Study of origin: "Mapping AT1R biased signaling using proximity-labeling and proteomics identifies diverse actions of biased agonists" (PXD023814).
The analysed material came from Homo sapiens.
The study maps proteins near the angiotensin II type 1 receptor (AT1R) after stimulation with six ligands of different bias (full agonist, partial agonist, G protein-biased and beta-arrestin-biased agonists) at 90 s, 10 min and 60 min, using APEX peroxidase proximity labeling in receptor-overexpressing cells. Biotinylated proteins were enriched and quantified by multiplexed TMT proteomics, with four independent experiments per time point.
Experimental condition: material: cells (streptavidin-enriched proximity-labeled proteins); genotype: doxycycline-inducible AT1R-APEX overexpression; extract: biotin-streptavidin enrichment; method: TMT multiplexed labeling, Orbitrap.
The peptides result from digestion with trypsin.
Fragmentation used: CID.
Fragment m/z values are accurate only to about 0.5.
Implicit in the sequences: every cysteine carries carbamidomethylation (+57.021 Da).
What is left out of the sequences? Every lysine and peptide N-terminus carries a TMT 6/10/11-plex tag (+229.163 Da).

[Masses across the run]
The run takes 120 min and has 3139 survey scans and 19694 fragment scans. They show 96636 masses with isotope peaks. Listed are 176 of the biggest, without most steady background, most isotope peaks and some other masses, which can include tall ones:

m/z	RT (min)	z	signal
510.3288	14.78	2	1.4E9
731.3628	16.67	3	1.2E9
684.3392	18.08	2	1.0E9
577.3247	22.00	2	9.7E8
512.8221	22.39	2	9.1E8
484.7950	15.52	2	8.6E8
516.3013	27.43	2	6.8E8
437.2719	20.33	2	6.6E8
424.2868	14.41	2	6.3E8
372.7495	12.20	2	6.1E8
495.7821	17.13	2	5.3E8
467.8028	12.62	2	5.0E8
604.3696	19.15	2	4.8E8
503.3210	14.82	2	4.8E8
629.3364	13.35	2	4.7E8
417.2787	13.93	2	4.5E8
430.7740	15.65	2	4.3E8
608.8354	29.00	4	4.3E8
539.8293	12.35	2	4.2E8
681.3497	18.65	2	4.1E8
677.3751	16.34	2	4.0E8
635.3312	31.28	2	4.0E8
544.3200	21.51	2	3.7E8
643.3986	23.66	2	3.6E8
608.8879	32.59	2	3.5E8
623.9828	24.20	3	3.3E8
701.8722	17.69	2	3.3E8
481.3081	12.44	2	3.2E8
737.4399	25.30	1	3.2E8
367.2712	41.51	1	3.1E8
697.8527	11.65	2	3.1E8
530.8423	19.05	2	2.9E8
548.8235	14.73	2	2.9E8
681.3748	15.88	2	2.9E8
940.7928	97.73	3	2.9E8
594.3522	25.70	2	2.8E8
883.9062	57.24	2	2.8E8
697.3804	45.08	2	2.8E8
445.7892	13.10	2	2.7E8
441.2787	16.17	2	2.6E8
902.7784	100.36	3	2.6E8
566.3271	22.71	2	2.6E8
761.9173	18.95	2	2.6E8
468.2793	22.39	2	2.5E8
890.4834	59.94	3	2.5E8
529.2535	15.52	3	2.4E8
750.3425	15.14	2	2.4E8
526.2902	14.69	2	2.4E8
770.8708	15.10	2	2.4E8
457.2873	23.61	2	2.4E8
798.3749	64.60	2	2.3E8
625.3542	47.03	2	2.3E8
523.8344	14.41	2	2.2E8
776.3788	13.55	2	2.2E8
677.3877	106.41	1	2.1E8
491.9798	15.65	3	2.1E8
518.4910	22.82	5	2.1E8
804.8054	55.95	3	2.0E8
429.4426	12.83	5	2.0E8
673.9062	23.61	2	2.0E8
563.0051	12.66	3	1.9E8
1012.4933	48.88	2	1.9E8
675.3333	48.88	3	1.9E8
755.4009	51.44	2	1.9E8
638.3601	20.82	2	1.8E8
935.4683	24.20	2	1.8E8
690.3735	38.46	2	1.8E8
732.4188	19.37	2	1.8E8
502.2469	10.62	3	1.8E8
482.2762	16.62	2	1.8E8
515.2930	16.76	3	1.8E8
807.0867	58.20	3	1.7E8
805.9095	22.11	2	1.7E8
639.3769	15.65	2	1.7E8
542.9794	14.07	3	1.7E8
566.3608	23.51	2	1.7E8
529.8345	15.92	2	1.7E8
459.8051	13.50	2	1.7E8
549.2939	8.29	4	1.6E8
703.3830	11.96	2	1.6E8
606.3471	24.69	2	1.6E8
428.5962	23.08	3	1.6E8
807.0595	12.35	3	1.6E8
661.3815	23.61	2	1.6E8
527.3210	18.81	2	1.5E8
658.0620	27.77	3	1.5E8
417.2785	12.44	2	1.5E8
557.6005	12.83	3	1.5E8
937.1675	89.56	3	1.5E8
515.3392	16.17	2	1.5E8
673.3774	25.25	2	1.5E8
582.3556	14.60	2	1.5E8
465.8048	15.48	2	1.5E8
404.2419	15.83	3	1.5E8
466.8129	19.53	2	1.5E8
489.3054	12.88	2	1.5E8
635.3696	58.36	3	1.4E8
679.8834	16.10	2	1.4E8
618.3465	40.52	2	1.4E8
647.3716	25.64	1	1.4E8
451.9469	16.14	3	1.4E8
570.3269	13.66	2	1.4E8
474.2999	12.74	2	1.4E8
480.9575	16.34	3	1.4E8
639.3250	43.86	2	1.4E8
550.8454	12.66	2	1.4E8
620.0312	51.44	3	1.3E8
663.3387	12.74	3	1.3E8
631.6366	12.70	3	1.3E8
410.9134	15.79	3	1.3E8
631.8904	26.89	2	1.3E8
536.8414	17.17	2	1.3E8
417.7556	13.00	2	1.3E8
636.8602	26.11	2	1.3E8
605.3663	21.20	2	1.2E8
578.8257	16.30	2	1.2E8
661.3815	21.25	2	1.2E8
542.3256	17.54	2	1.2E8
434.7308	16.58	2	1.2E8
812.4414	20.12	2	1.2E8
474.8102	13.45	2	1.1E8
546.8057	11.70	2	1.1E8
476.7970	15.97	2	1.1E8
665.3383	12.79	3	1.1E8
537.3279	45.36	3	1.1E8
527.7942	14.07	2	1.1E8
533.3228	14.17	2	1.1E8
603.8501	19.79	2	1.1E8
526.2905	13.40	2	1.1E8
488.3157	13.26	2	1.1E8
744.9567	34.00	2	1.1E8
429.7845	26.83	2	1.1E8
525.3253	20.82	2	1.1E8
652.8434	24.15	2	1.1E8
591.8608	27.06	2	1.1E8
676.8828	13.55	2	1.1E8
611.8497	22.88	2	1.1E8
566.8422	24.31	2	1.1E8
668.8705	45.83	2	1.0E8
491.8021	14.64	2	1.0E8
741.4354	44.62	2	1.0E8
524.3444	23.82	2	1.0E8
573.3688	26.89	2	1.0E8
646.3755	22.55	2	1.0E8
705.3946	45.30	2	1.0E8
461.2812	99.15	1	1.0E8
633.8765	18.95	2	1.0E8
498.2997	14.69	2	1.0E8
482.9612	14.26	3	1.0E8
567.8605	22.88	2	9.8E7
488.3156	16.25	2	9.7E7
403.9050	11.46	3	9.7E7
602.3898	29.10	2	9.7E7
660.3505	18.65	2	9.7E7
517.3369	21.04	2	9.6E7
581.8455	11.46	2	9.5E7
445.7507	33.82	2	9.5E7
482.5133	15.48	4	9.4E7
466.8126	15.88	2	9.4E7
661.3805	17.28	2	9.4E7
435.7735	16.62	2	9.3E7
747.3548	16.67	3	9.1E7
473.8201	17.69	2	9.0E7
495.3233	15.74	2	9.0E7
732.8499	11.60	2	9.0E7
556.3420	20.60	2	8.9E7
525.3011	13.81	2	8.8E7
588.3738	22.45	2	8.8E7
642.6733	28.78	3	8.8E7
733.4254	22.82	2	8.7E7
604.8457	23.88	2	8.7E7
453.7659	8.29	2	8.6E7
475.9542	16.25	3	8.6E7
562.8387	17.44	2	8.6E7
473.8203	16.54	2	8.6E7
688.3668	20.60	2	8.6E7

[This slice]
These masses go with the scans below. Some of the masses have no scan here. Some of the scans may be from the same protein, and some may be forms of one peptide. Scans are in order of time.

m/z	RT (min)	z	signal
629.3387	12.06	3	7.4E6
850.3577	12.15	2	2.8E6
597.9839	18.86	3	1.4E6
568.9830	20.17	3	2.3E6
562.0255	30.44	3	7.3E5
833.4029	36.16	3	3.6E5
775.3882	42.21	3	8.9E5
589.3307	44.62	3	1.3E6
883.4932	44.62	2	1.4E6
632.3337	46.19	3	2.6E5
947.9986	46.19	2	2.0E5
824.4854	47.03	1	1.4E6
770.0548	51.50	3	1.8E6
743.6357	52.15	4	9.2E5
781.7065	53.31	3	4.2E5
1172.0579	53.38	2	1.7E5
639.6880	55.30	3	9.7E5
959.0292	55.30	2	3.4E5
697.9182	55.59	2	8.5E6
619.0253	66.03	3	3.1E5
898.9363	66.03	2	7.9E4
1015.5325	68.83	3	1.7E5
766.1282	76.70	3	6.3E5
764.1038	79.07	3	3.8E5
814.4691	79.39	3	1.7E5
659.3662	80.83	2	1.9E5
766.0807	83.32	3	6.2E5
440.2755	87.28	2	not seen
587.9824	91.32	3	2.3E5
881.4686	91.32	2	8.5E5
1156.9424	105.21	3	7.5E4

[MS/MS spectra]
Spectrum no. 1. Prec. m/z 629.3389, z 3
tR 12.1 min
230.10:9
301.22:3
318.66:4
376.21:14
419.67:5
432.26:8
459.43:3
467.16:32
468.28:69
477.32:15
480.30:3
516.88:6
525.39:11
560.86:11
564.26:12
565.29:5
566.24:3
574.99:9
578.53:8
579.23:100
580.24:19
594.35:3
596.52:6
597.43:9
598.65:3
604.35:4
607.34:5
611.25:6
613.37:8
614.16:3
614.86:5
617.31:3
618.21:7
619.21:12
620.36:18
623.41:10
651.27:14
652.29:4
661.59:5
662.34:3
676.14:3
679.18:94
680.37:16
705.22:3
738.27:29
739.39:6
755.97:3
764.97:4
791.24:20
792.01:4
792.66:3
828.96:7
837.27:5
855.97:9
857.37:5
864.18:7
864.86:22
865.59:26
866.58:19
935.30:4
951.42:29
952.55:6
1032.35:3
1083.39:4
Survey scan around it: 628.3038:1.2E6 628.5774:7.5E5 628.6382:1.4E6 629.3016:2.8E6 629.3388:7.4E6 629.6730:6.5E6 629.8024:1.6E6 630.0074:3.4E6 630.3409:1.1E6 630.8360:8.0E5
Explained peaks: 376.21 y1 | 477.32 y2 | 564.26 y3 | 651.27 y4 | 738.27 y5 | 951.42 y7 | 480.30 b2 | 318.66 b3^2+ | 935.30 b6 | 468.28 b6^2+ | 525.39 b7^2+ | 574.99 b8^2+ | 705.22 b11^2+ | 755.97 b12^2+ | 467.16 y7-H2O^2+ | 619.21 b3-NH3 | 623.41 prec-H2O^3+ | 565.29 y3 iso1 | 652.29 y4 iso1 | 739.39 y5 iso1 | 952.55 y7 iso1
ID: SYRPSDNVSSSTK
Match confidence: 99%

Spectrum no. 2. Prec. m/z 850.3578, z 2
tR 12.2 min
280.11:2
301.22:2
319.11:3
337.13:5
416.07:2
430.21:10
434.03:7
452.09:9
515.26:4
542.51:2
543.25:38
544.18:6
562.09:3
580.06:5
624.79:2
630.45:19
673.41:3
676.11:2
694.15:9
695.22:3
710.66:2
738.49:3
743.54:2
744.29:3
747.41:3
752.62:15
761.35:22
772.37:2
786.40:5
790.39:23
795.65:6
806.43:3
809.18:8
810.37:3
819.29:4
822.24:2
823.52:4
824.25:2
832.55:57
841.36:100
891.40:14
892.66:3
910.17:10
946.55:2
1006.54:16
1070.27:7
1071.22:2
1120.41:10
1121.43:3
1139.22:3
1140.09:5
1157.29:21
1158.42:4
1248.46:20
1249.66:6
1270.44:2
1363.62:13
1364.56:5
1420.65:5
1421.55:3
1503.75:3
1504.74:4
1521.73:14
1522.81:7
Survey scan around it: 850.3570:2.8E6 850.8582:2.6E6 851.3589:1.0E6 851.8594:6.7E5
Explained peaks: 280.11 y2 | 337.13 y3 | 452.09 y4 | 580.06 y5 | 694.15 y6 | 809.18 y7 | 910.17 y8 | 1070.27 y9 | 1157.29 y10 | 1270.44 y11 | 301.22 b1 | 430.21 b2 | 543.25 b3 | 630.45 b4 | 790.39 b5 | 891.40 b6 | 1006.54 b7 | 1120.41 b8 | 1248.46 b9 | 1363.62 b10 | 1420.65 b11 | 1521.73 b12 | 319.11 y3-H2O | 434.03 y4-H2O | 562.09 y5-H2O | 676.11 y6-H2O | 1139.22 y10-H2O | 772.37 b5-H2O | 515.26 a3 | 841.36 prec-H2O^2+ | 544.18 b3 iso1 | 695.22 y6 iso1 | 810.37 y7 iso1 | 1071.22 y9 iso1 | 1121.43 b8 iso1 | 1158.42 y10 iso1 | 1249.66 b9 iso1 | 1364.56 b10 iso1 | 1421.55 b11 iso1 | 1522.81 b12 iso1
ID: AEISCTDNQDGTC
Match confidence: 99%

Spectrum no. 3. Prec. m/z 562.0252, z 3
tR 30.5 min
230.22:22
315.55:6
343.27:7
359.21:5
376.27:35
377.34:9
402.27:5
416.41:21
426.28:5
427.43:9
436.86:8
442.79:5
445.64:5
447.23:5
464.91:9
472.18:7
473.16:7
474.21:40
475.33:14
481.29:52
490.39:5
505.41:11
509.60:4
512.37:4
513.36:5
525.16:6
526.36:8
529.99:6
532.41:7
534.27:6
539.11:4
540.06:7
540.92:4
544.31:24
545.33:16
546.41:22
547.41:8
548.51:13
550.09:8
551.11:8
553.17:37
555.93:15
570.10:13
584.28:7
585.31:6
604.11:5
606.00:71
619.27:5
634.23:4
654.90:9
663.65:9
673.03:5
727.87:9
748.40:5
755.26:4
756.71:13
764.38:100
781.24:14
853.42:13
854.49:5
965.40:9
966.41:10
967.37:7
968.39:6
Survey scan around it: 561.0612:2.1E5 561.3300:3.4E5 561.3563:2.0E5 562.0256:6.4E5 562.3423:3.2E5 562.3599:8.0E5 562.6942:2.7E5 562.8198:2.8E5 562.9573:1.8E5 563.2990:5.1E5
Explained peaks: 376.27 y1 | 475.33 y2 | 546.41 y3 | 853.42 y6 | 427.43 y6^2+ | 606.00 y7^2+ | 663.65 y8^2+ | 474.21 b2 | 416.41 b3^2+ | 464.91 b4^2+ | 513.36 b5^2+ | 570.10 b6^2+ | 377.34 y1 iso1 | 547.41 y3 iso1 | 854.49 y6 iso1
ID: EDKPPLAVK
Match confidence: 99%

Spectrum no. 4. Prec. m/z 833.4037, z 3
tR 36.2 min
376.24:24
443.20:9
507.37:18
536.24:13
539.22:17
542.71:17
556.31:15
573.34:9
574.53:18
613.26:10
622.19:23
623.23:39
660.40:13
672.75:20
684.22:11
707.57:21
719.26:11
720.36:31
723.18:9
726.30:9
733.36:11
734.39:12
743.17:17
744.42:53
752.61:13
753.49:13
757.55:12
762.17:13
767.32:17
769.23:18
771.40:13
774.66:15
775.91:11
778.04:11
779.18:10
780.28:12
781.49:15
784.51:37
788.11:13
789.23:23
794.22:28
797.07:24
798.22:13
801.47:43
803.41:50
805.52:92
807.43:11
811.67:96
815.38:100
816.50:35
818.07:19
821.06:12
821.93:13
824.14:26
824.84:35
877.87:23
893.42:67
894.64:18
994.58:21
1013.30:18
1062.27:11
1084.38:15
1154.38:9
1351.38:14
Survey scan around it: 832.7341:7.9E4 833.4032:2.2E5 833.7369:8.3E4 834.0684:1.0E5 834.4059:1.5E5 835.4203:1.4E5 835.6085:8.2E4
Explained peaks: 376.24 y1 | 539.22 y2 | 893.42 y5 | 994.58 y6 | 1154.38 y7 | 877.87 y13^2+ | 613.26 b3 | 744.42 b4 | 1013.30 b7 | 507.37 b7^2+ | 1084.38 b8 | 542.71 b8^2+ | 672.75 b10^2+ | 803.41 b12^2+ | 726.30 b4-H2O
ID: M(+15.99)VHMPGDAPYCTPEQYK
Match confidence: 80%
Not ruled out: MVHM(+15.99)PGDAPYCTPEQYK (confidence 20%)
The doubt is over which residue is modified.

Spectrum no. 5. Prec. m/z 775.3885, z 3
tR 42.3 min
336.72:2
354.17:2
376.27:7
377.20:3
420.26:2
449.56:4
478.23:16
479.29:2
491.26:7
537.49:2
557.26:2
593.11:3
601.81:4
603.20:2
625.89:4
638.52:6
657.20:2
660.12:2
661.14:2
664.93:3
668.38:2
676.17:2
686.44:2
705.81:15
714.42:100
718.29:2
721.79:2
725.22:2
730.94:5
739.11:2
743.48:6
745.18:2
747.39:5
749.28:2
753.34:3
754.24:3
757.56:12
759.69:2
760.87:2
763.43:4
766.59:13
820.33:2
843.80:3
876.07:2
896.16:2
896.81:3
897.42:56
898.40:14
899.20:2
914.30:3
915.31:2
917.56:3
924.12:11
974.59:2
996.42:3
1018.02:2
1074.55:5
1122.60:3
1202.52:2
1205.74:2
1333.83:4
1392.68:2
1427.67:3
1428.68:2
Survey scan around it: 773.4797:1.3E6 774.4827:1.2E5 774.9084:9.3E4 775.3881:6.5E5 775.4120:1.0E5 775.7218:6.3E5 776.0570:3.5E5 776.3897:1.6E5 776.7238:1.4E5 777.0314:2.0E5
Explained peaks: 376.27 y1 | 491.26 y2 | 914.30 y5 | 1074.55 y6 | 1202.52 y7 | 601.81 y7^2+ | 1427.67 y9 | 714.42 y9^2+ | 924.12 y13^2+ | 478.23 b2 | 897.42 b6 | 1122.60 b8 | 625.89 b9^2+ | 843.80 b12^2+ | 917.56 b13^2+ | 479.29 b2 iso1 | 898.40 b6 iso1 | 1428.68 y9 iso1
ID: FTPPPQPQQCM(+15.99)EFDK
Match confidence: 99%

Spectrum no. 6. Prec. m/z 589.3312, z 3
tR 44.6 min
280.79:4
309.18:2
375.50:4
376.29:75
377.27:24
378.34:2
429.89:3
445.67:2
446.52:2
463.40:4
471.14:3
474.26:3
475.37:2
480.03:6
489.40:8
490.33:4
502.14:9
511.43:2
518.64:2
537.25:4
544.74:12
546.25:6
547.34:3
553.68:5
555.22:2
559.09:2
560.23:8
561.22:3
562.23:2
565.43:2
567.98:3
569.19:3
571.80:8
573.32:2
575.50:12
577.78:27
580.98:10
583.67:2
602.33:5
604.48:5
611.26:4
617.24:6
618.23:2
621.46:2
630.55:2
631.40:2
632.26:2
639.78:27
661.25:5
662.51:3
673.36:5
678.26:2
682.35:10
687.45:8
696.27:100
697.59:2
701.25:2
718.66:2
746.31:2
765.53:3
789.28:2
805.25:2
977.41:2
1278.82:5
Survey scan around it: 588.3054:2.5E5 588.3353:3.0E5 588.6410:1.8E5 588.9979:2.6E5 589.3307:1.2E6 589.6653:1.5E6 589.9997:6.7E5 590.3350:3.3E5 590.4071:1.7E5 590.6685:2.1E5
Explained peaks: 376.29 y1 | 489.40 y2 | 546.25 y3 | 661.25 y4 | 474.26 b2 | 701.25 b4 | 639.78 b10^2+ | 696.27 b11^2+ | 544.74 b8-H2O^2+ or b8-NH3^2+ | 377.27 y1 iso1 | 547.34 y3 iso1
ID: MILNSSTEDGIK
Match confidence: 99%

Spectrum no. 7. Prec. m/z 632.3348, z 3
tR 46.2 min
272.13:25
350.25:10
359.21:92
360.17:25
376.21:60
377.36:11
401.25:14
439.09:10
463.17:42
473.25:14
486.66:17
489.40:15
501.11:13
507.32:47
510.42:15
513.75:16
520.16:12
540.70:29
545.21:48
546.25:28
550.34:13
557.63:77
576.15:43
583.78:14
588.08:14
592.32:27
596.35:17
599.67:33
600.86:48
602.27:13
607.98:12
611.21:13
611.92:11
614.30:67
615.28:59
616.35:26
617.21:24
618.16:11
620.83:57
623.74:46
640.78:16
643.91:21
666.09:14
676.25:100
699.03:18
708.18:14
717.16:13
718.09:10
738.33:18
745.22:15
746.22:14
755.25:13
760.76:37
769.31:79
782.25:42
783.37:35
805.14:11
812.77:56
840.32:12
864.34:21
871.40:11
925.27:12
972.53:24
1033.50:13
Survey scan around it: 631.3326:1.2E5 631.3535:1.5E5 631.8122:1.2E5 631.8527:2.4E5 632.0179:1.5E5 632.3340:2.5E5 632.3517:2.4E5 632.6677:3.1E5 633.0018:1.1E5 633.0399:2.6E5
Explained peaks: 272.13 y2 | 359.21 y3 | 545.21 y4 | 745.22 y6 | 557.63 y10^2+ | 614.30 b4 | 576.15 b10^2+ | 676.25 b12^2+ | 769.31 b13^2+ | 812.77 b14^2+ | 596.35 b4-H2O | 473.25 a3 or y8^2+ | 360.17 y3 iso1
ID: PSSIPAPAEAEAWSPR
Match confidence: 99%

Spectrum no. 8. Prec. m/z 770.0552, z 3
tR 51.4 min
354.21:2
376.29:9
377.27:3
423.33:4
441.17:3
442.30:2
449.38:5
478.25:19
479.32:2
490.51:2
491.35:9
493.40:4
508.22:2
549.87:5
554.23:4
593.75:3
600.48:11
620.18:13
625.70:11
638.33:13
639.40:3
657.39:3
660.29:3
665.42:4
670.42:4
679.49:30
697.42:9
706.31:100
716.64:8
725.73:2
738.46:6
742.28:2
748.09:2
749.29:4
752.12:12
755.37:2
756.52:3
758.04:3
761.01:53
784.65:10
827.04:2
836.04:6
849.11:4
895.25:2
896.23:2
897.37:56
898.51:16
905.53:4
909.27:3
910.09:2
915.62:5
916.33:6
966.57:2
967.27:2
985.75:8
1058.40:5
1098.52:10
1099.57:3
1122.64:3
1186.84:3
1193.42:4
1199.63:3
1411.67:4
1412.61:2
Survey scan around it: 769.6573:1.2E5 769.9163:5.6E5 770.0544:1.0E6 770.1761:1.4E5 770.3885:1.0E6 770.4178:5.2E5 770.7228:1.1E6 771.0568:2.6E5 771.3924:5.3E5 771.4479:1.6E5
Compared with scan 5, this peptide measures about 16.00 Da lighter. Shared peaks include scan 5's b2, b6, b8, b9^2+, y1 and y2. Shifted by that mass, divided by the ion's charge: that scan's b12^2+ to 836.04, y6 to 1058.40, y7^2+ to 593.75, y9 to 1411.67.
Explained peaks: 376.29 y1 | 491.35 y2 | 638.33 y3 | 1058.40 y6 | 593.75 y7^2+ | 1411.67 y9 | 478.25 b2 | 897.37 b6 | 1122.64 b8 | 625.70 b9^2+ | 836.04 b12^2+ | 749.29 y4-H2O | 706.31 y9^2+ or b10^2+ | 479.32 b2 iso1 | 639.40 y3 iso1 | 1412.61 y9 iso1
ID: FTPPPQPQQCMEFDK
Match confidence: 99%

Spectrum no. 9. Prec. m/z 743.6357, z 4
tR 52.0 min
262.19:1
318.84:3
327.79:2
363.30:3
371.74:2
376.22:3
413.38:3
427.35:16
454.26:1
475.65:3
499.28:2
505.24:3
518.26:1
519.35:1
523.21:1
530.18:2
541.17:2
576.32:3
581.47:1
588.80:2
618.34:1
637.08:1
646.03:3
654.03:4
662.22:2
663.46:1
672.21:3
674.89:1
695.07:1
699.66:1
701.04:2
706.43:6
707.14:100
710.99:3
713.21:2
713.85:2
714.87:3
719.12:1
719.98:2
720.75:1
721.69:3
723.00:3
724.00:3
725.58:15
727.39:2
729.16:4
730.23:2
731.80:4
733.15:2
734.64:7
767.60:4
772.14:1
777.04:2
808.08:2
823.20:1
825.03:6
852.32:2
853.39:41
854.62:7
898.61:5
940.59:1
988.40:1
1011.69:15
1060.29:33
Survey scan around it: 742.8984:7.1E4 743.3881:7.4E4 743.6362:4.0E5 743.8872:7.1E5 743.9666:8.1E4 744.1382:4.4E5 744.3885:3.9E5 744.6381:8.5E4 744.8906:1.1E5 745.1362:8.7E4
Explained peaks: 376.22 y1 | 505.24 y2 | 576.32 y3 | 713.21 y4 | 646.03 y9^2+ | 825.03 y13^2+ | 898.61 y14^2+ | 1011.69 y16^2+ | 707.14 y17^3+ | 541.17 b3 | 327.79 b4^2+ | 725.58 b5 | 363.30 b5^2+ | 853.39 b6 | 427.35 b6^2+ | 588.80 b9^2+ | 1060.29 y17^2+ or y7
ID: SHSLAQPPEFDSGVETFSIHAEK
Match confidence: 99%

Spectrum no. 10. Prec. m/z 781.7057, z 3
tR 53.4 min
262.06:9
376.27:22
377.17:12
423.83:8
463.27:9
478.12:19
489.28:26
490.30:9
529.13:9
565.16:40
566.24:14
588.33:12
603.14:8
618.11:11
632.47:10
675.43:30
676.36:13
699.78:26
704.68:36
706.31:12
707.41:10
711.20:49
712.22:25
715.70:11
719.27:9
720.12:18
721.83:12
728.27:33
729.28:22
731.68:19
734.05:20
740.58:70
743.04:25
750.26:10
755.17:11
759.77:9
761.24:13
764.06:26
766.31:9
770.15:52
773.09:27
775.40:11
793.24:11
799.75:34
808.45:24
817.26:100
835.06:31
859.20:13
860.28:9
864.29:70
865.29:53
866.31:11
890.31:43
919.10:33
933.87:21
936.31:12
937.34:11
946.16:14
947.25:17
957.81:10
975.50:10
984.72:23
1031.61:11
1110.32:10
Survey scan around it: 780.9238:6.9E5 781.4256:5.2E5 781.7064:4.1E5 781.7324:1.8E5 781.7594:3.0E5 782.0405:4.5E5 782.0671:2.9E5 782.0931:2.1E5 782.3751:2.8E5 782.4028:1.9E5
Explained peaks: 262.06 y2 | 478.12 y4 | 565.16 y5 | 728.27 y6 | 859.20 y7 | 946.16 y8 | 740.58 y13^2+ | 957.81 y17^2+ | 706.31 b4 | 793.24 b5 | 864.29 b6 | 618.11 b10^2+ | 743.04 b12^2+ | 808.45 b13^2+ | 890.31 b14^2+ | 775.40 b5-H2O | 566.24 y5 iso1 | 860.28 y7 iso1
ID: LSYLSAPGSEYSMYSTDSR
Match confidence: 99%

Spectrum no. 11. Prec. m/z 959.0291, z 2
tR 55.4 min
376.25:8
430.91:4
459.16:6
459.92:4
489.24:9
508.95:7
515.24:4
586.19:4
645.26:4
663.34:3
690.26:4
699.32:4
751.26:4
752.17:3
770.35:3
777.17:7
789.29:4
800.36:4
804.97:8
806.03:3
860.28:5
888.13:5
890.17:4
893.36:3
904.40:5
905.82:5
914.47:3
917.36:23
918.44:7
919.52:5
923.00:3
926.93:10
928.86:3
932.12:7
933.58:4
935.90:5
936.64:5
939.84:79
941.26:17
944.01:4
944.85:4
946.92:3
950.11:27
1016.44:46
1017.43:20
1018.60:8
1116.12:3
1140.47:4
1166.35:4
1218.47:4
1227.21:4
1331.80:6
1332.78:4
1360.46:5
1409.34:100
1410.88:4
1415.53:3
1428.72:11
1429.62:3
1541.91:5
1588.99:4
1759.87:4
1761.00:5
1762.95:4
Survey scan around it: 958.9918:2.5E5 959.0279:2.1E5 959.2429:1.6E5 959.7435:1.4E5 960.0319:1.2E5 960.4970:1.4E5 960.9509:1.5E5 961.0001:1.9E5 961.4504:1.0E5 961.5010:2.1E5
Explained peaks: 376.25 y1 | 489.24 y2 | 904.40 y5 | 1331.80 y9 | 1588.99 y12 | 515.24 b3 | 699.32 b5 | 770.35 b6 | 1428.72 b11 | 1541.91 b12 | 1016.44 y6-NH3 | 950.11 prec-H2O^2+ | 1017.43 y6-NH3 iso1 | 1332.78 y9 iso1 | 1429.62 b11 iso1
ID: VGEAIANENWDLK
Match confidence: 99%

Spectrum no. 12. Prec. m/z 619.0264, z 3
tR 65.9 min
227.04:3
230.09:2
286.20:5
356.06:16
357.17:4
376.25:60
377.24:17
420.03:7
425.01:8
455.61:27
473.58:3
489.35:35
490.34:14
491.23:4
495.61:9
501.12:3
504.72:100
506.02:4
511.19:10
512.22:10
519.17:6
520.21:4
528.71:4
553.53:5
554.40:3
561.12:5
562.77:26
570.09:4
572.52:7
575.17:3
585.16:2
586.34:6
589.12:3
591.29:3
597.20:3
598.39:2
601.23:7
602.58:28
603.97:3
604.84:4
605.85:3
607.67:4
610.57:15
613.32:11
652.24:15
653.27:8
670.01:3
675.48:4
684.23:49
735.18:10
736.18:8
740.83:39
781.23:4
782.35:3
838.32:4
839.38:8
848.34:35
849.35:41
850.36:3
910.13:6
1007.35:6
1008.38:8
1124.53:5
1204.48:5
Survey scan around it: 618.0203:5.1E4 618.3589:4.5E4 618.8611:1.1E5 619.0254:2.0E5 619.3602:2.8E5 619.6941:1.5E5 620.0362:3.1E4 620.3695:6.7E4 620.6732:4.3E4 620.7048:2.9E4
Explained peaks: 376.25 y1 | 489.35 y2 | 652.24 y3 | 781.23 y4 | 455.61 y5^2+ | 1007.35 y6 | 504.72 y6^2+ | 501.12 b3 | 735.18 b5 | 848.34 b6 | 425.01 b6^2+ | 602.58 b9^2+ | 684.23 b10^2+ | 740.83 b11^2+ | 495.61 y6-NH3^2+ or y6-H2O^2+ | 613.32 prec-H2O^3+ | 377.24 y1 iso1 | 490.34 y2 iso1 | 653.27 y3 iso1
ID: GTLAYLPEEYIK
Match confidence: 99%

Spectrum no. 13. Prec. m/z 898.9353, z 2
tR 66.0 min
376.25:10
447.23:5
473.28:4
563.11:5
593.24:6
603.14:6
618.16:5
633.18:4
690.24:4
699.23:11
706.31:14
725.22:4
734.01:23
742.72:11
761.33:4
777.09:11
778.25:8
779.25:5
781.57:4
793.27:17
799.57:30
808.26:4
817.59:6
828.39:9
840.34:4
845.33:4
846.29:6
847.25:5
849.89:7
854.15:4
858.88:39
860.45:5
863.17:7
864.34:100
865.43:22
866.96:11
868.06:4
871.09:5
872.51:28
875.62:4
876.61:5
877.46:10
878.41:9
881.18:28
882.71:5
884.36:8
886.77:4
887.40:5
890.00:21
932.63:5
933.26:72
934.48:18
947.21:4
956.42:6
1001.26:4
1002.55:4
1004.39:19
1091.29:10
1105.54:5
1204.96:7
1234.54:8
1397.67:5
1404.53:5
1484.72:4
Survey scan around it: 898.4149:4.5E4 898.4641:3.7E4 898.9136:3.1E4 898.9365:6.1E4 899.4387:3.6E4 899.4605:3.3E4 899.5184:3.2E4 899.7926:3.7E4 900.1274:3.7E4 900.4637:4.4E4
Against scan 10, this peptide measures about 546.24 Da lighter. Shared peaks include that scan's b4, b5 and b6.
Explained peaks: 563.11 y4 | 933.26 y8 | 1004.39 y9 | 1091.29 y10 | 593.24 b3 | 706.31 b4 | 793.27 b5 | 864.34 b6 | 1105.54 b9 | 1234.54 b10 | 1397.67 b11 | 1484.72 b12 | 846.29 b6-H2O | 890.00 prec-H2O^2+ | 865.43 b6 iso1
ID: LSYLSAPGSEYSMY
Match confidence: 99%

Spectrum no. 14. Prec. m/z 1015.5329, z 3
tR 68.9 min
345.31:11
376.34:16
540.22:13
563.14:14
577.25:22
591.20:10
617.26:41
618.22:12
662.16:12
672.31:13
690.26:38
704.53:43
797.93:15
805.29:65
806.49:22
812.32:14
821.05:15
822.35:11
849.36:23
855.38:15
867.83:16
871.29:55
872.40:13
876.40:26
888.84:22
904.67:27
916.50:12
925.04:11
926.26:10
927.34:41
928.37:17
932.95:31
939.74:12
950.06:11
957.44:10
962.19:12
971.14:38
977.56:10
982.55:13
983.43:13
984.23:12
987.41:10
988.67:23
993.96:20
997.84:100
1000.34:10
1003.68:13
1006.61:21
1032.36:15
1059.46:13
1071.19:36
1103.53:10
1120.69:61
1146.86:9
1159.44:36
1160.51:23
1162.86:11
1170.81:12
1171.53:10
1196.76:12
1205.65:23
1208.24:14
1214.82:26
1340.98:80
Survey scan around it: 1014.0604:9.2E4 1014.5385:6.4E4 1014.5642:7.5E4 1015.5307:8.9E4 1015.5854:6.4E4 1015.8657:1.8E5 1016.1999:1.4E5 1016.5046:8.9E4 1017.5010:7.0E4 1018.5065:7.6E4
Explained peaks: 376.34 y1 | 617.26 y4 | 704.53 y5 | 805.29 y6 | 1032.36 y8 | 1103.53 y9 | 1059.46 y18^2+ | 563.14 b3 | 927.34 b6 | 577.25 b8^2+ | 797.93 b12^2+ | 855.38 b13^2+ | 971.14 b15^2+ | 1071.19 b17^2+ | 1120.69 b18^2+ | 1171.53 b19^2+ | 1214.82 b20^2+ | 997.84 b16-H2O^2+ | 1205.65 b20-H2O^2+ | 618.22 y4 iso1 | 806.49 y6 iso1 | 928.37 b6 iso1
ID: FADQHVPEISIQDMTAQVTSPSGK
Match confidence: 99%

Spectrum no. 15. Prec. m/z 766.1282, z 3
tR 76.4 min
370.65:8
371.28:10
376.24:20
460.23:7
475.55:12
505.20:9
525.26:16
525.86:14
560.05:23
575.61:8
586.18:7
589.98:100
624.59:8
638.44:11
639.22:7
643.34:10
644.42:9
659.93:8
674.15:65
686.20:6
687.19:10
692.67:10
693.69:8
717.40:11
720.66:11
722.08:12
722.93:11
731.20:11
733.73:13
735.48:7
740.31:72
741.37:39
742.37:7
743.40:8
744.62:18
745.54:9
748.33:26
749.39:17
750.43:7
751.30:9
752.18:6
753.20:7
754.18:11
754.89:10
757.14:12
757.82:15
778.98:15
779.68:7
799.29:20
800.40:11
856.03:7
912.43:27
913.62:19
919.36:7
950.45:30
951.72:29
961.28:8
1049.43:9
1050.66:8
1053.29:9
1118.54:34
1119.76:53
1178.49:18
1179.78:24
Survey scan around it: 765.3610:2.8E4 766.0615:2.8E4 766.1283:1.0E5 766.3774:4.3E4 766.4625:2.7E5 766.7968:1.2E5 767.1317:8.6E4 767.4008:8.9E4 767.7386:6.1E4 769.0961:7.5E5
Explained peaks: 376.24 y1 | 586.18 y3 | 643.34 y4 | 740.31 y5 | 370.65 y5^2+ | 950.45 y7 | 1118.54 y9 | 560.05 y9^2+ | 692.67 y11^2+ | 460.23 b2 | 686.20 b4 | 799.29 b5 | 912.43 b6 | 1049.43 b7 | 525.26 b7^2+ | 1178.49 b8 | 589.98 b8^2+ | 638.44 b9^2+ | 674.15 b10^2+ | 778.98 b12^2+ | 856.03 b14^2+ | 741.37 y5 iso1 | 800.40 b5 iso1 | 913.62 b6 iso1
ID: DDILIIHEPAPLPGPLK
Match confidence: 99%

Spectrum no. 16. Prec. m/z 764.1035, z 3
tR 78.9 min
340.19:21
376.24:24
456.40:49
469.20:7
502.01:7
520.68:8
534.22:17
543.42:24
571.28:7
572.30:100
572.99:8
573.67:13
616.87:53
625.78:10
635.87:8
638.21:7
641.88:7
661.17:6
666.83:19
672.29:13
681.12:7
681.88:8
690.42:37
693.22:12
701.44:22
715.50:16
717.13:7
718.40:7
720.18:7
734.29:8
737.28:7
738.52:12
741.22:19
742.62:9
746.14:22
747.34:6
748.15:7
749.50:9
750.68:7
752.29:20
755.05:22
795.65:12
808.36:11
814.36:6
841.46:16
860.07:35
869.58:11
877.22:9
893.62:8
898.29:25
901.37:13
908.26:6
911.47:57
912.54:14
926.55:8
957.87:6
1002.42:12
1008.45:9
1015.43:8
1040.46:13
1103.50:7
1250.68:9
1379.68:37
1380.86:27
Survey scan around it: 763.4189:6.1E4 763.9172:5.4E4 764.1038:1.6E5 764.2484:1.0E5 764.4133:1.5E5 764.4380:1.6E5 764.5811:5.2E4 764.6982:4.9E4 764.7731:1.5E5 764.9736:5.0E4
Explained peaks: 376.24 y1 | 572.30 y3 | 701.44 y4 | 814.36 y5 | 911.47 y6 | 456.40 y6^2+ | 1040.46 y7 | 520.68 y7^2+ | 672.29 b4 | 1002.42 b8 | 1103.50 b9 | 1250.68 b10 | 625.78 b10^2+ | 1379.68 b11 | 690.42 b11^2+ | 795.65 b13^2+ | 860.07 b14^2+ | 908.26 b15^2+ | 957.87 b16^2+ | 635.87 y9-H2O^2+ | 543.42 b9-H2O^2+ | 616.87 b10-H2O^2+ | 912.54 y6 iso1 | 1380.86 b11 iso1
ID: LESLSAATTFEPLEPVK
Match confidence: 99%

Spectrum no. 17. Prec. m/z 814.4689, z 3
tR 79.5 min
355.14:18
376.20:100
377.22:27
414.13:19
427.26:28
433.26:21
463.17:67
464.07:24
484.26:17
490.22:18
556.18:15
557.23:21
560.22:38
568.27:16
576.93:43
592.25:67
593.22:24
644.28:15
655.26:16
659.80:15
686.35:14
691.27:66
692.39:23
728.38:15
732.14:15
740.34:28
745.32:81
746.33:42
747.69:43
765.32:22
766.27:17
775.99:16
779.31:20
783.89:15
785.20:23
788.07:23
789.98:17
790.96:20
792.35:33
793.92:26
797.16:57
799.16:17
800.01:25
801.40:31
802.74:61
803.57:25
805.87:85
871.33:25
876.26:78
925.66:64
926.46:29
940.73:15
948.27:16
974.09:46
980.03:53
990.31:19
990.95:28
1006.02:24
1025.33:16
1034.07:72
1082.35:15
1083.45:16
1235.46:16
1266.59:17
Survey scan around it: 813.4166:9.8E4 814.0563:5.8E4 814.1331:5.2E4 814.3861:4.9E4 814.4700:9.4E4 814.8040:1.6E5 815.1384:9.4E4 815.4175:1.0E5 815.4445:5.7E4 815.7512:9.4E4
Explained peaks: 376.20 y1 | 463.17 y2 | 592.25 y3 | 691.27 y4 | 948.27 y6 | 557.23 b3 | 644.28 b4 | 745.32 b5 | 576.93 b10^2+ | 747.69 b13^2+ | 876.26 b15^2+ | 925.66 b16^2+ | 377.22 y1 iso1 | 464.07 y2 iso1 | 593.22 y3 iso1 | 692.39 y4 iso1 | 746.33 b5 iso1
ID: LTLSTPPAAALDLQEVESK
Match confidence: 99%

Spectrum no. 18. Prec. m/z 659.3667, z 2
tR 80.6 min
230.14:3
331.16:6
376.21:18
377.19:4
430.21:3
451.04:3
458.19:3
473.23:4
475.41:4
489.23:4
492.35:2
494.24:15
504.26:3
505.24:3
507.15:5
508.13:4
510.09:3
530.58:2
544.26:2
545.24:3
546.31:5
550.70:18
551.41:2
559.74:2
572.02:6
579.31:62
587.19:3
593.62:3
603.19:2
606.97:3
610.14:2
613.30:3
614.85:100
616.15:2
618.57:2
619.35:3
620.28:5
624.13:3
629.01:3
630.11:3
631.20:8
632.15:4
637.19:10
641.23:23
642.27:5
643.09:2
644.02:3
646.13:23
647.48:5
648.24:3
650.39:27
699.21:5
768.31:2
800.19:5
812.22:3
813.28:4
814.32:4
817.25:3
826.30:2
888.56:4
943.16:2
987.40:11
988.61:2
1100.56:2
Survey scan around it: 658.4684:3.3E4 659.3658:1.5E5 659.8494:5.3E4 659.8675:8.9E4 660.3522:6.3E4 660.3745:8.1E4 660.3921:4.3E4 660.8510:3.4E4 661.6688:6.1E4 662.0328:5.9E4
Explained peaks: 331.16 y4 | 430.21 y5 | 614.85 y7 | 492.35 b2 | 888.56 b6 | 987.40 b7 | 1100.56 b8 | 650.39 prec-H2O^2+
ID: DFPDLAVLGAA
Match confidence: 98%

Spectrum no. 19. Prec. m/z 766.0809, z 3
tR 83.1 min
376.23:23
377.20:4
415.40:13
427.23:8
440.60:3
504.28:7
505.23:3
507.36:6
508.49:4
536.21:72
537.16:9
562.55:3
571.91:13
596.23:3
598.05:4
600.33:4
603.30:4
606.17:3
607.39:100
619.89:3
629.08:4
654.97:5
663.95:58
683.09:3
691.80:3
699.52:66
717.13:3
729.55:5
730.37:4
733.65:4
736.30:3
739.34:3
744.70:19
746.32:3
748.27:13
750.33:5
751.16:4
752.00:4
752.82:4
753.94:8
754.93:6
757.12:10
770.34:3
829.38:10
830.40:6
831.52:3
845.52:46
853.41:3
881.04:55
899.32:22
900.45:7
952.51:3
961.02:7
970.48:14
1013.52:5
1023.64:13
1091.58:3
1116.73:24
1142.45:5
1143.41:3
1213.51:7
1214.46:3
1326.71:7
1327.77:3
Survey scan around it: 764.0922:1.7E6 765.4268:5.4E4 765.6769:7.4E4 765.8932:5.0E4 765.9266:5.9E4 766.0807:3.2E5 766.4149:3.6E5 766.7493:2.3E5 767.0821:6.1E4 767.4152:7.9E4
Explained peaks: 376.23 y1 | 536.21 y2 | 770.34 y4 | 899.32 y5 | 970.48 y6 | 600.33 b4 | 1013.52 b8 | 507.36 b8^2+ | 571.91 b9^2+ | 1326.71 b11 | 663.95 b11^2+ | 699.52 b12^2+ | 845.52 b14^2+ | 881.04 b15^2+ | 961.02 b16^2+ | 607.39 y3 or b10^2+ | 377.20 y1 iso1 | 537.16 y2 iso1 | 1327.77 b11 iso1
ID: LTGVEGNLEALAEYACK
Match confidence: 99%

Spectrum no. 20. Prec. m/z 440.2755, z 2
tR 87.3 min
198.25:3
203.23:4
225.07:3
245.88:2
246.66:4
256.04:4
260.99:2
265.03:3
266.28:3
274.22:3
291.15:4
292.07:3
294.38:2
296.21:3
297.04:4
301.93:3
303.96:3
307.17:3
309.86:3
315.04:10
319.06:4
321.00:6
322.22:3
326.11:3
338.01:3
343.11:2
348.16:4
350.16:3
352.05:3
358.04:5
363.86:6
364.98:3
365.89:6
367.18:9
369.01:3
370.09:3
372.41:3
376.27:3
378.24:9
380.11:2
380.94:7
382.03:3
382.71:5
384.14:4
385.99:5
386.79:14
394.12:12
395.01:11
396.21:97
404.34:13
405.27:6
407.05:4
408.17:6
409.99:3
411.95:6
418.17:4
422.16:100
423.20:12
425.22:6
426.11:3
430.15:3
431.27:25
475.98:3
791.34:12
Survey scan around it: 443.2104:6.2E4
Explained peaks: none made
ID: unknown

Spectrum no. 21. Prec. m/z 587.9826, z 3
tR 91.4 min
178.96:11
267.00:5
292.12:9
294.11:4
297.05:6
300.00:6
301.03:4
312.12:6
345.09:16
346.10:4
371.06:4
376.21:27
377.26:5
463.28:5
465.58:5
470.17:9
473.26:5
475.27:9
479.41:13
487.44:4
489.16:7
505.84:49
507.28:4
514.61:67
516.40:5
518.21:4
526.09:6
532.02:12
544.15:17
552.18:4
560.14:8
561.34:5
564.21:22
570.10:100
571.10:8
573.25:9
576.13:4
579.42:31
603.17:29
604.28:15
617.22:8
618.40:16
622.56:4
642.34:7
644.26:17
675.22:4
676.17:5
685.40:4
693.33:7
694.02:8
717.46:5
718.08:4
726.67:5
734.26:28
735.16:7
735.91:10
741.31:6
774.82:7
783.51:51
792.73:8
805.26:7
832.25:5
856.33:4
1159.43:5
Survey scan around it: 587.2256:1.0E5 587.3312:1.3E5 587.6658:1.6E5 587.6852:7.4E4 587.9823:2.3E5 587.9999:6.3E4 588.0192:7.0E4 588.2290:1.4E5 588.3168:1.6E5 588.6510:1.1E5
Explained peaks: 178.96 y1 | 292.12 y2 | 603.17 y5 | 734.26 y6 | 805.26 y7 | 642.34 b4 | 741.31 b5 | 856.33 b6 | 479.41 b7^2+ | 514.61 b8^2+ | 1159.43 b9 | 685.40 b11^2+ | 735.91 b12^2+ | 792.73 b13^2+ | 470.17 b7-H2O^2+ | 783.51 b13-H2O^2+ | 505.84 b8-H2O^2+ or y4 | 604.28 y5 iso1 | 735.16 y6 iso1
ID: IADIVDTAMPITIC
Match confidence: 90%

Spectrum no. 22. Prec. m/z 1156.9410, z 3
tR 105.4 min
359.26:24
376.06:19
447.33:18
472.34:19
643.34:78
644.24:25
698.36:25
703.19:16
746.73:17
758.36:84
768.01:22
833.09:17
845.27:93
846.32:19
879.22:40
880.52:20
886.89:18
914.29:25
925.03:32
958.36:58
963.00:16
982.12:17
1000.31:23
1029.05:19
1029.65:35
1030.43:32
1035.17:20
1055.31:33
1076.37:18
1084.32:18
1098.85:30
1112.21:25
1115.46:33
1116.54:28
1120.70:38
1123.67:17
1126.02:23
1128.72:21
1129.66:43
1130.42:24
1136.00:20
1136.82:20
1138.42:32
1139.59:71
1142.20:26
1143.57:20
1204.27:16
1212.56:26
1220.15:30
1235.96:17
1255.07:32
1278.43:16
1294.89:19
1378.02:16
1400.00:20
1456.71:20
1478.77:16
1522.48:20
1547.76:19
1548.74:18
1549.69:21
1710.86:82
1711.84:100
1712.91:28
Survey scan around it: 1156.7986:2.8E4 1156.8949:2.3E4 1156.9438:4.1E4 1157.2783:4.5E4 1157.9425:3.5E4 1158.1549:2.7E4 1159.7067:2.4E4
Explained peaks: 376.06 y1 | 447.33 y2 | 643.34 y4 | 758.36 y5 | 845.27 y6 | 958.36 y7 | 1029.65 y8 | 879.22 y15^2+ | 1098.85 y18^2+ | 472.34 b2 | 698.36 b4 | 1055.31 b7 | 1547.76 b11 | 1710.86 b12 | 1035.17 b15^2+ | 1220.15 b19^2+ | 1126.02 b17-H2O^2+ | 880.52 a6 | 359.26 b1 or y1-NH3 | 644.24 y4 iso1 | 846.32 y6 iso1 | 1548.74 b11 iso1 | 1711.84 b12 iso1
ID: ELPEPLFTDEFYPNFAEGIALSDPVAK with an M+1 precursor
Match confidence: 99%

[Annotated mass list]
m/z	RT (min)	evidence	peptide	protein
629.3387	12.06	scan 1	SYRPSDNVSSSTK	AGTR1
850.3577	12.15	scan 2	AEISCTDNQDGTC	FLNA
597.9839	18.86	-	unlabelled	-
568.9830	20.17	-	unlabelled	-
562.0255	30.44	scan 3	EDKPPLAVK	PLXND1
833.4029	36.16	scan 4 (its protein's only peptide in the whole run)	M(+15.99)VHMPGDAPYCTPEQYK (site uncertain)	ASIC1 (rests on one peptide)
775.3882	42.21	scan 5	FTPPPQPQQCM(+15.99)EFDK	PTK7
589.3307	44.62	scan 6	MILNSSTEDGIK	AGTR1
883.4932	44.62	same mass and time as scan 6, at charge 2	MILNSSTEDGIK	AGTR1
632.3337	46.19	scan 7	PSSIPAPAEAEAWSPR	IRAK1
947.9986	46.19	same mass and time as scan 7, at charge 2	PSSIPAPAEAEAWSPR	IRAK1
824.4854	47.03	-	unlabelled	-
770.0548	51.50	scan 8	FTPPPQPQQCMEFDK	PTK7
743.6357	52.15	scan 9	SHSLAQPPEFDSGVETFSIHAEK	TJP1
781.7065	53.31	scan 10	LSYLSAPGSEYSMYSTDSR	TJP1
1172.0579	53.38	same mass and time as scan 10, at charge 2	LSYLSAPGSEYSMYSTDSR	TJP1
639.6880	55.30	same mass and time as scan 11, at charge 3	VGEAIANENWDLK	CTNNAL1
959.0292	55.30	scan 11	VGEAIANENWDLK	CTNNAL1
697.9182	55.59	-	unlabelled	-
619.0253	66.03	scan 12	GTLAYLPEEYIK	IRAK1
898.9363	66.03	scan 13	LSYLSAPGSEYSMY	TJP1
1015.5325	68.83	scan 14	FADQHVPEISIQDMTAQVTSPSGK	a variant or close relative of FLNA
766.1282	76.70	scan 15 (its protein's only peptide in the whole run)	DDILIIHEPAPLPGPLK	KIAA1549 (rests on one peptide)
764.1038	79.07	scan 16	LESLSAATTFEPLEPVK	NUP93
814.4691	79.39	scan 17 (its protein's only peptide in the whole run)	LTLSTPPAAALDLQEVESK	SNX18 (rests on one peptide)
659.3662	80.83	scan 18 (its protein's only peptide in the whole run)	DFPDLAVLGAA	GGA2 (rests on one peptide)
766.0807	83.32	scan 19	LTGVEGNLEALAEYACK	CTNNAL1
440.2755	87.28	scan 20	unlabelled	-
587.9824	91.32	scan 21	IADIVDTAMPITIC	AGTR1
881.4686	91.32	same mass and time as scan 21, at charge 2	IADIVDTAMPITIC	AGTR1
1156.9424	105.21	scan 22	ELPEPLFTDEFYPNFAEGIALSDPVAK with an M+1 precursor	BCR

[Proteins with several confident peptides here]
- Scans 1, 6 and 21: 3 peptides of Type-1 angiotensin II receptor (AGTR1, P30556). These scans cover residues 1-12, 276-289 and 338-350 of its 359 residues.
- Scans 2 and 14: 2 peptides of Filamin-A (FLNA, P21333) or of its close relatives.
- Scans 7 and 12: 2 peptides of Interleukin-1 receptor-associated kinase 1 (IRAK1, P51617). These scans cover residues 118-133 and 386-397 of its 712 residues.
- Scans 9, 10 and 13: 3 peptides of Tight junction protein 1 (TJP1, Q07157). These scans cover residues 820-838 and 1577-1599 of its 1748 residues.
- Scans 11 and 19: 2 peptides of Alpha-catulin (CTNNAL1, Q9UBT7). These scans cover residues 85-97 and 423-439 of its 734 residues.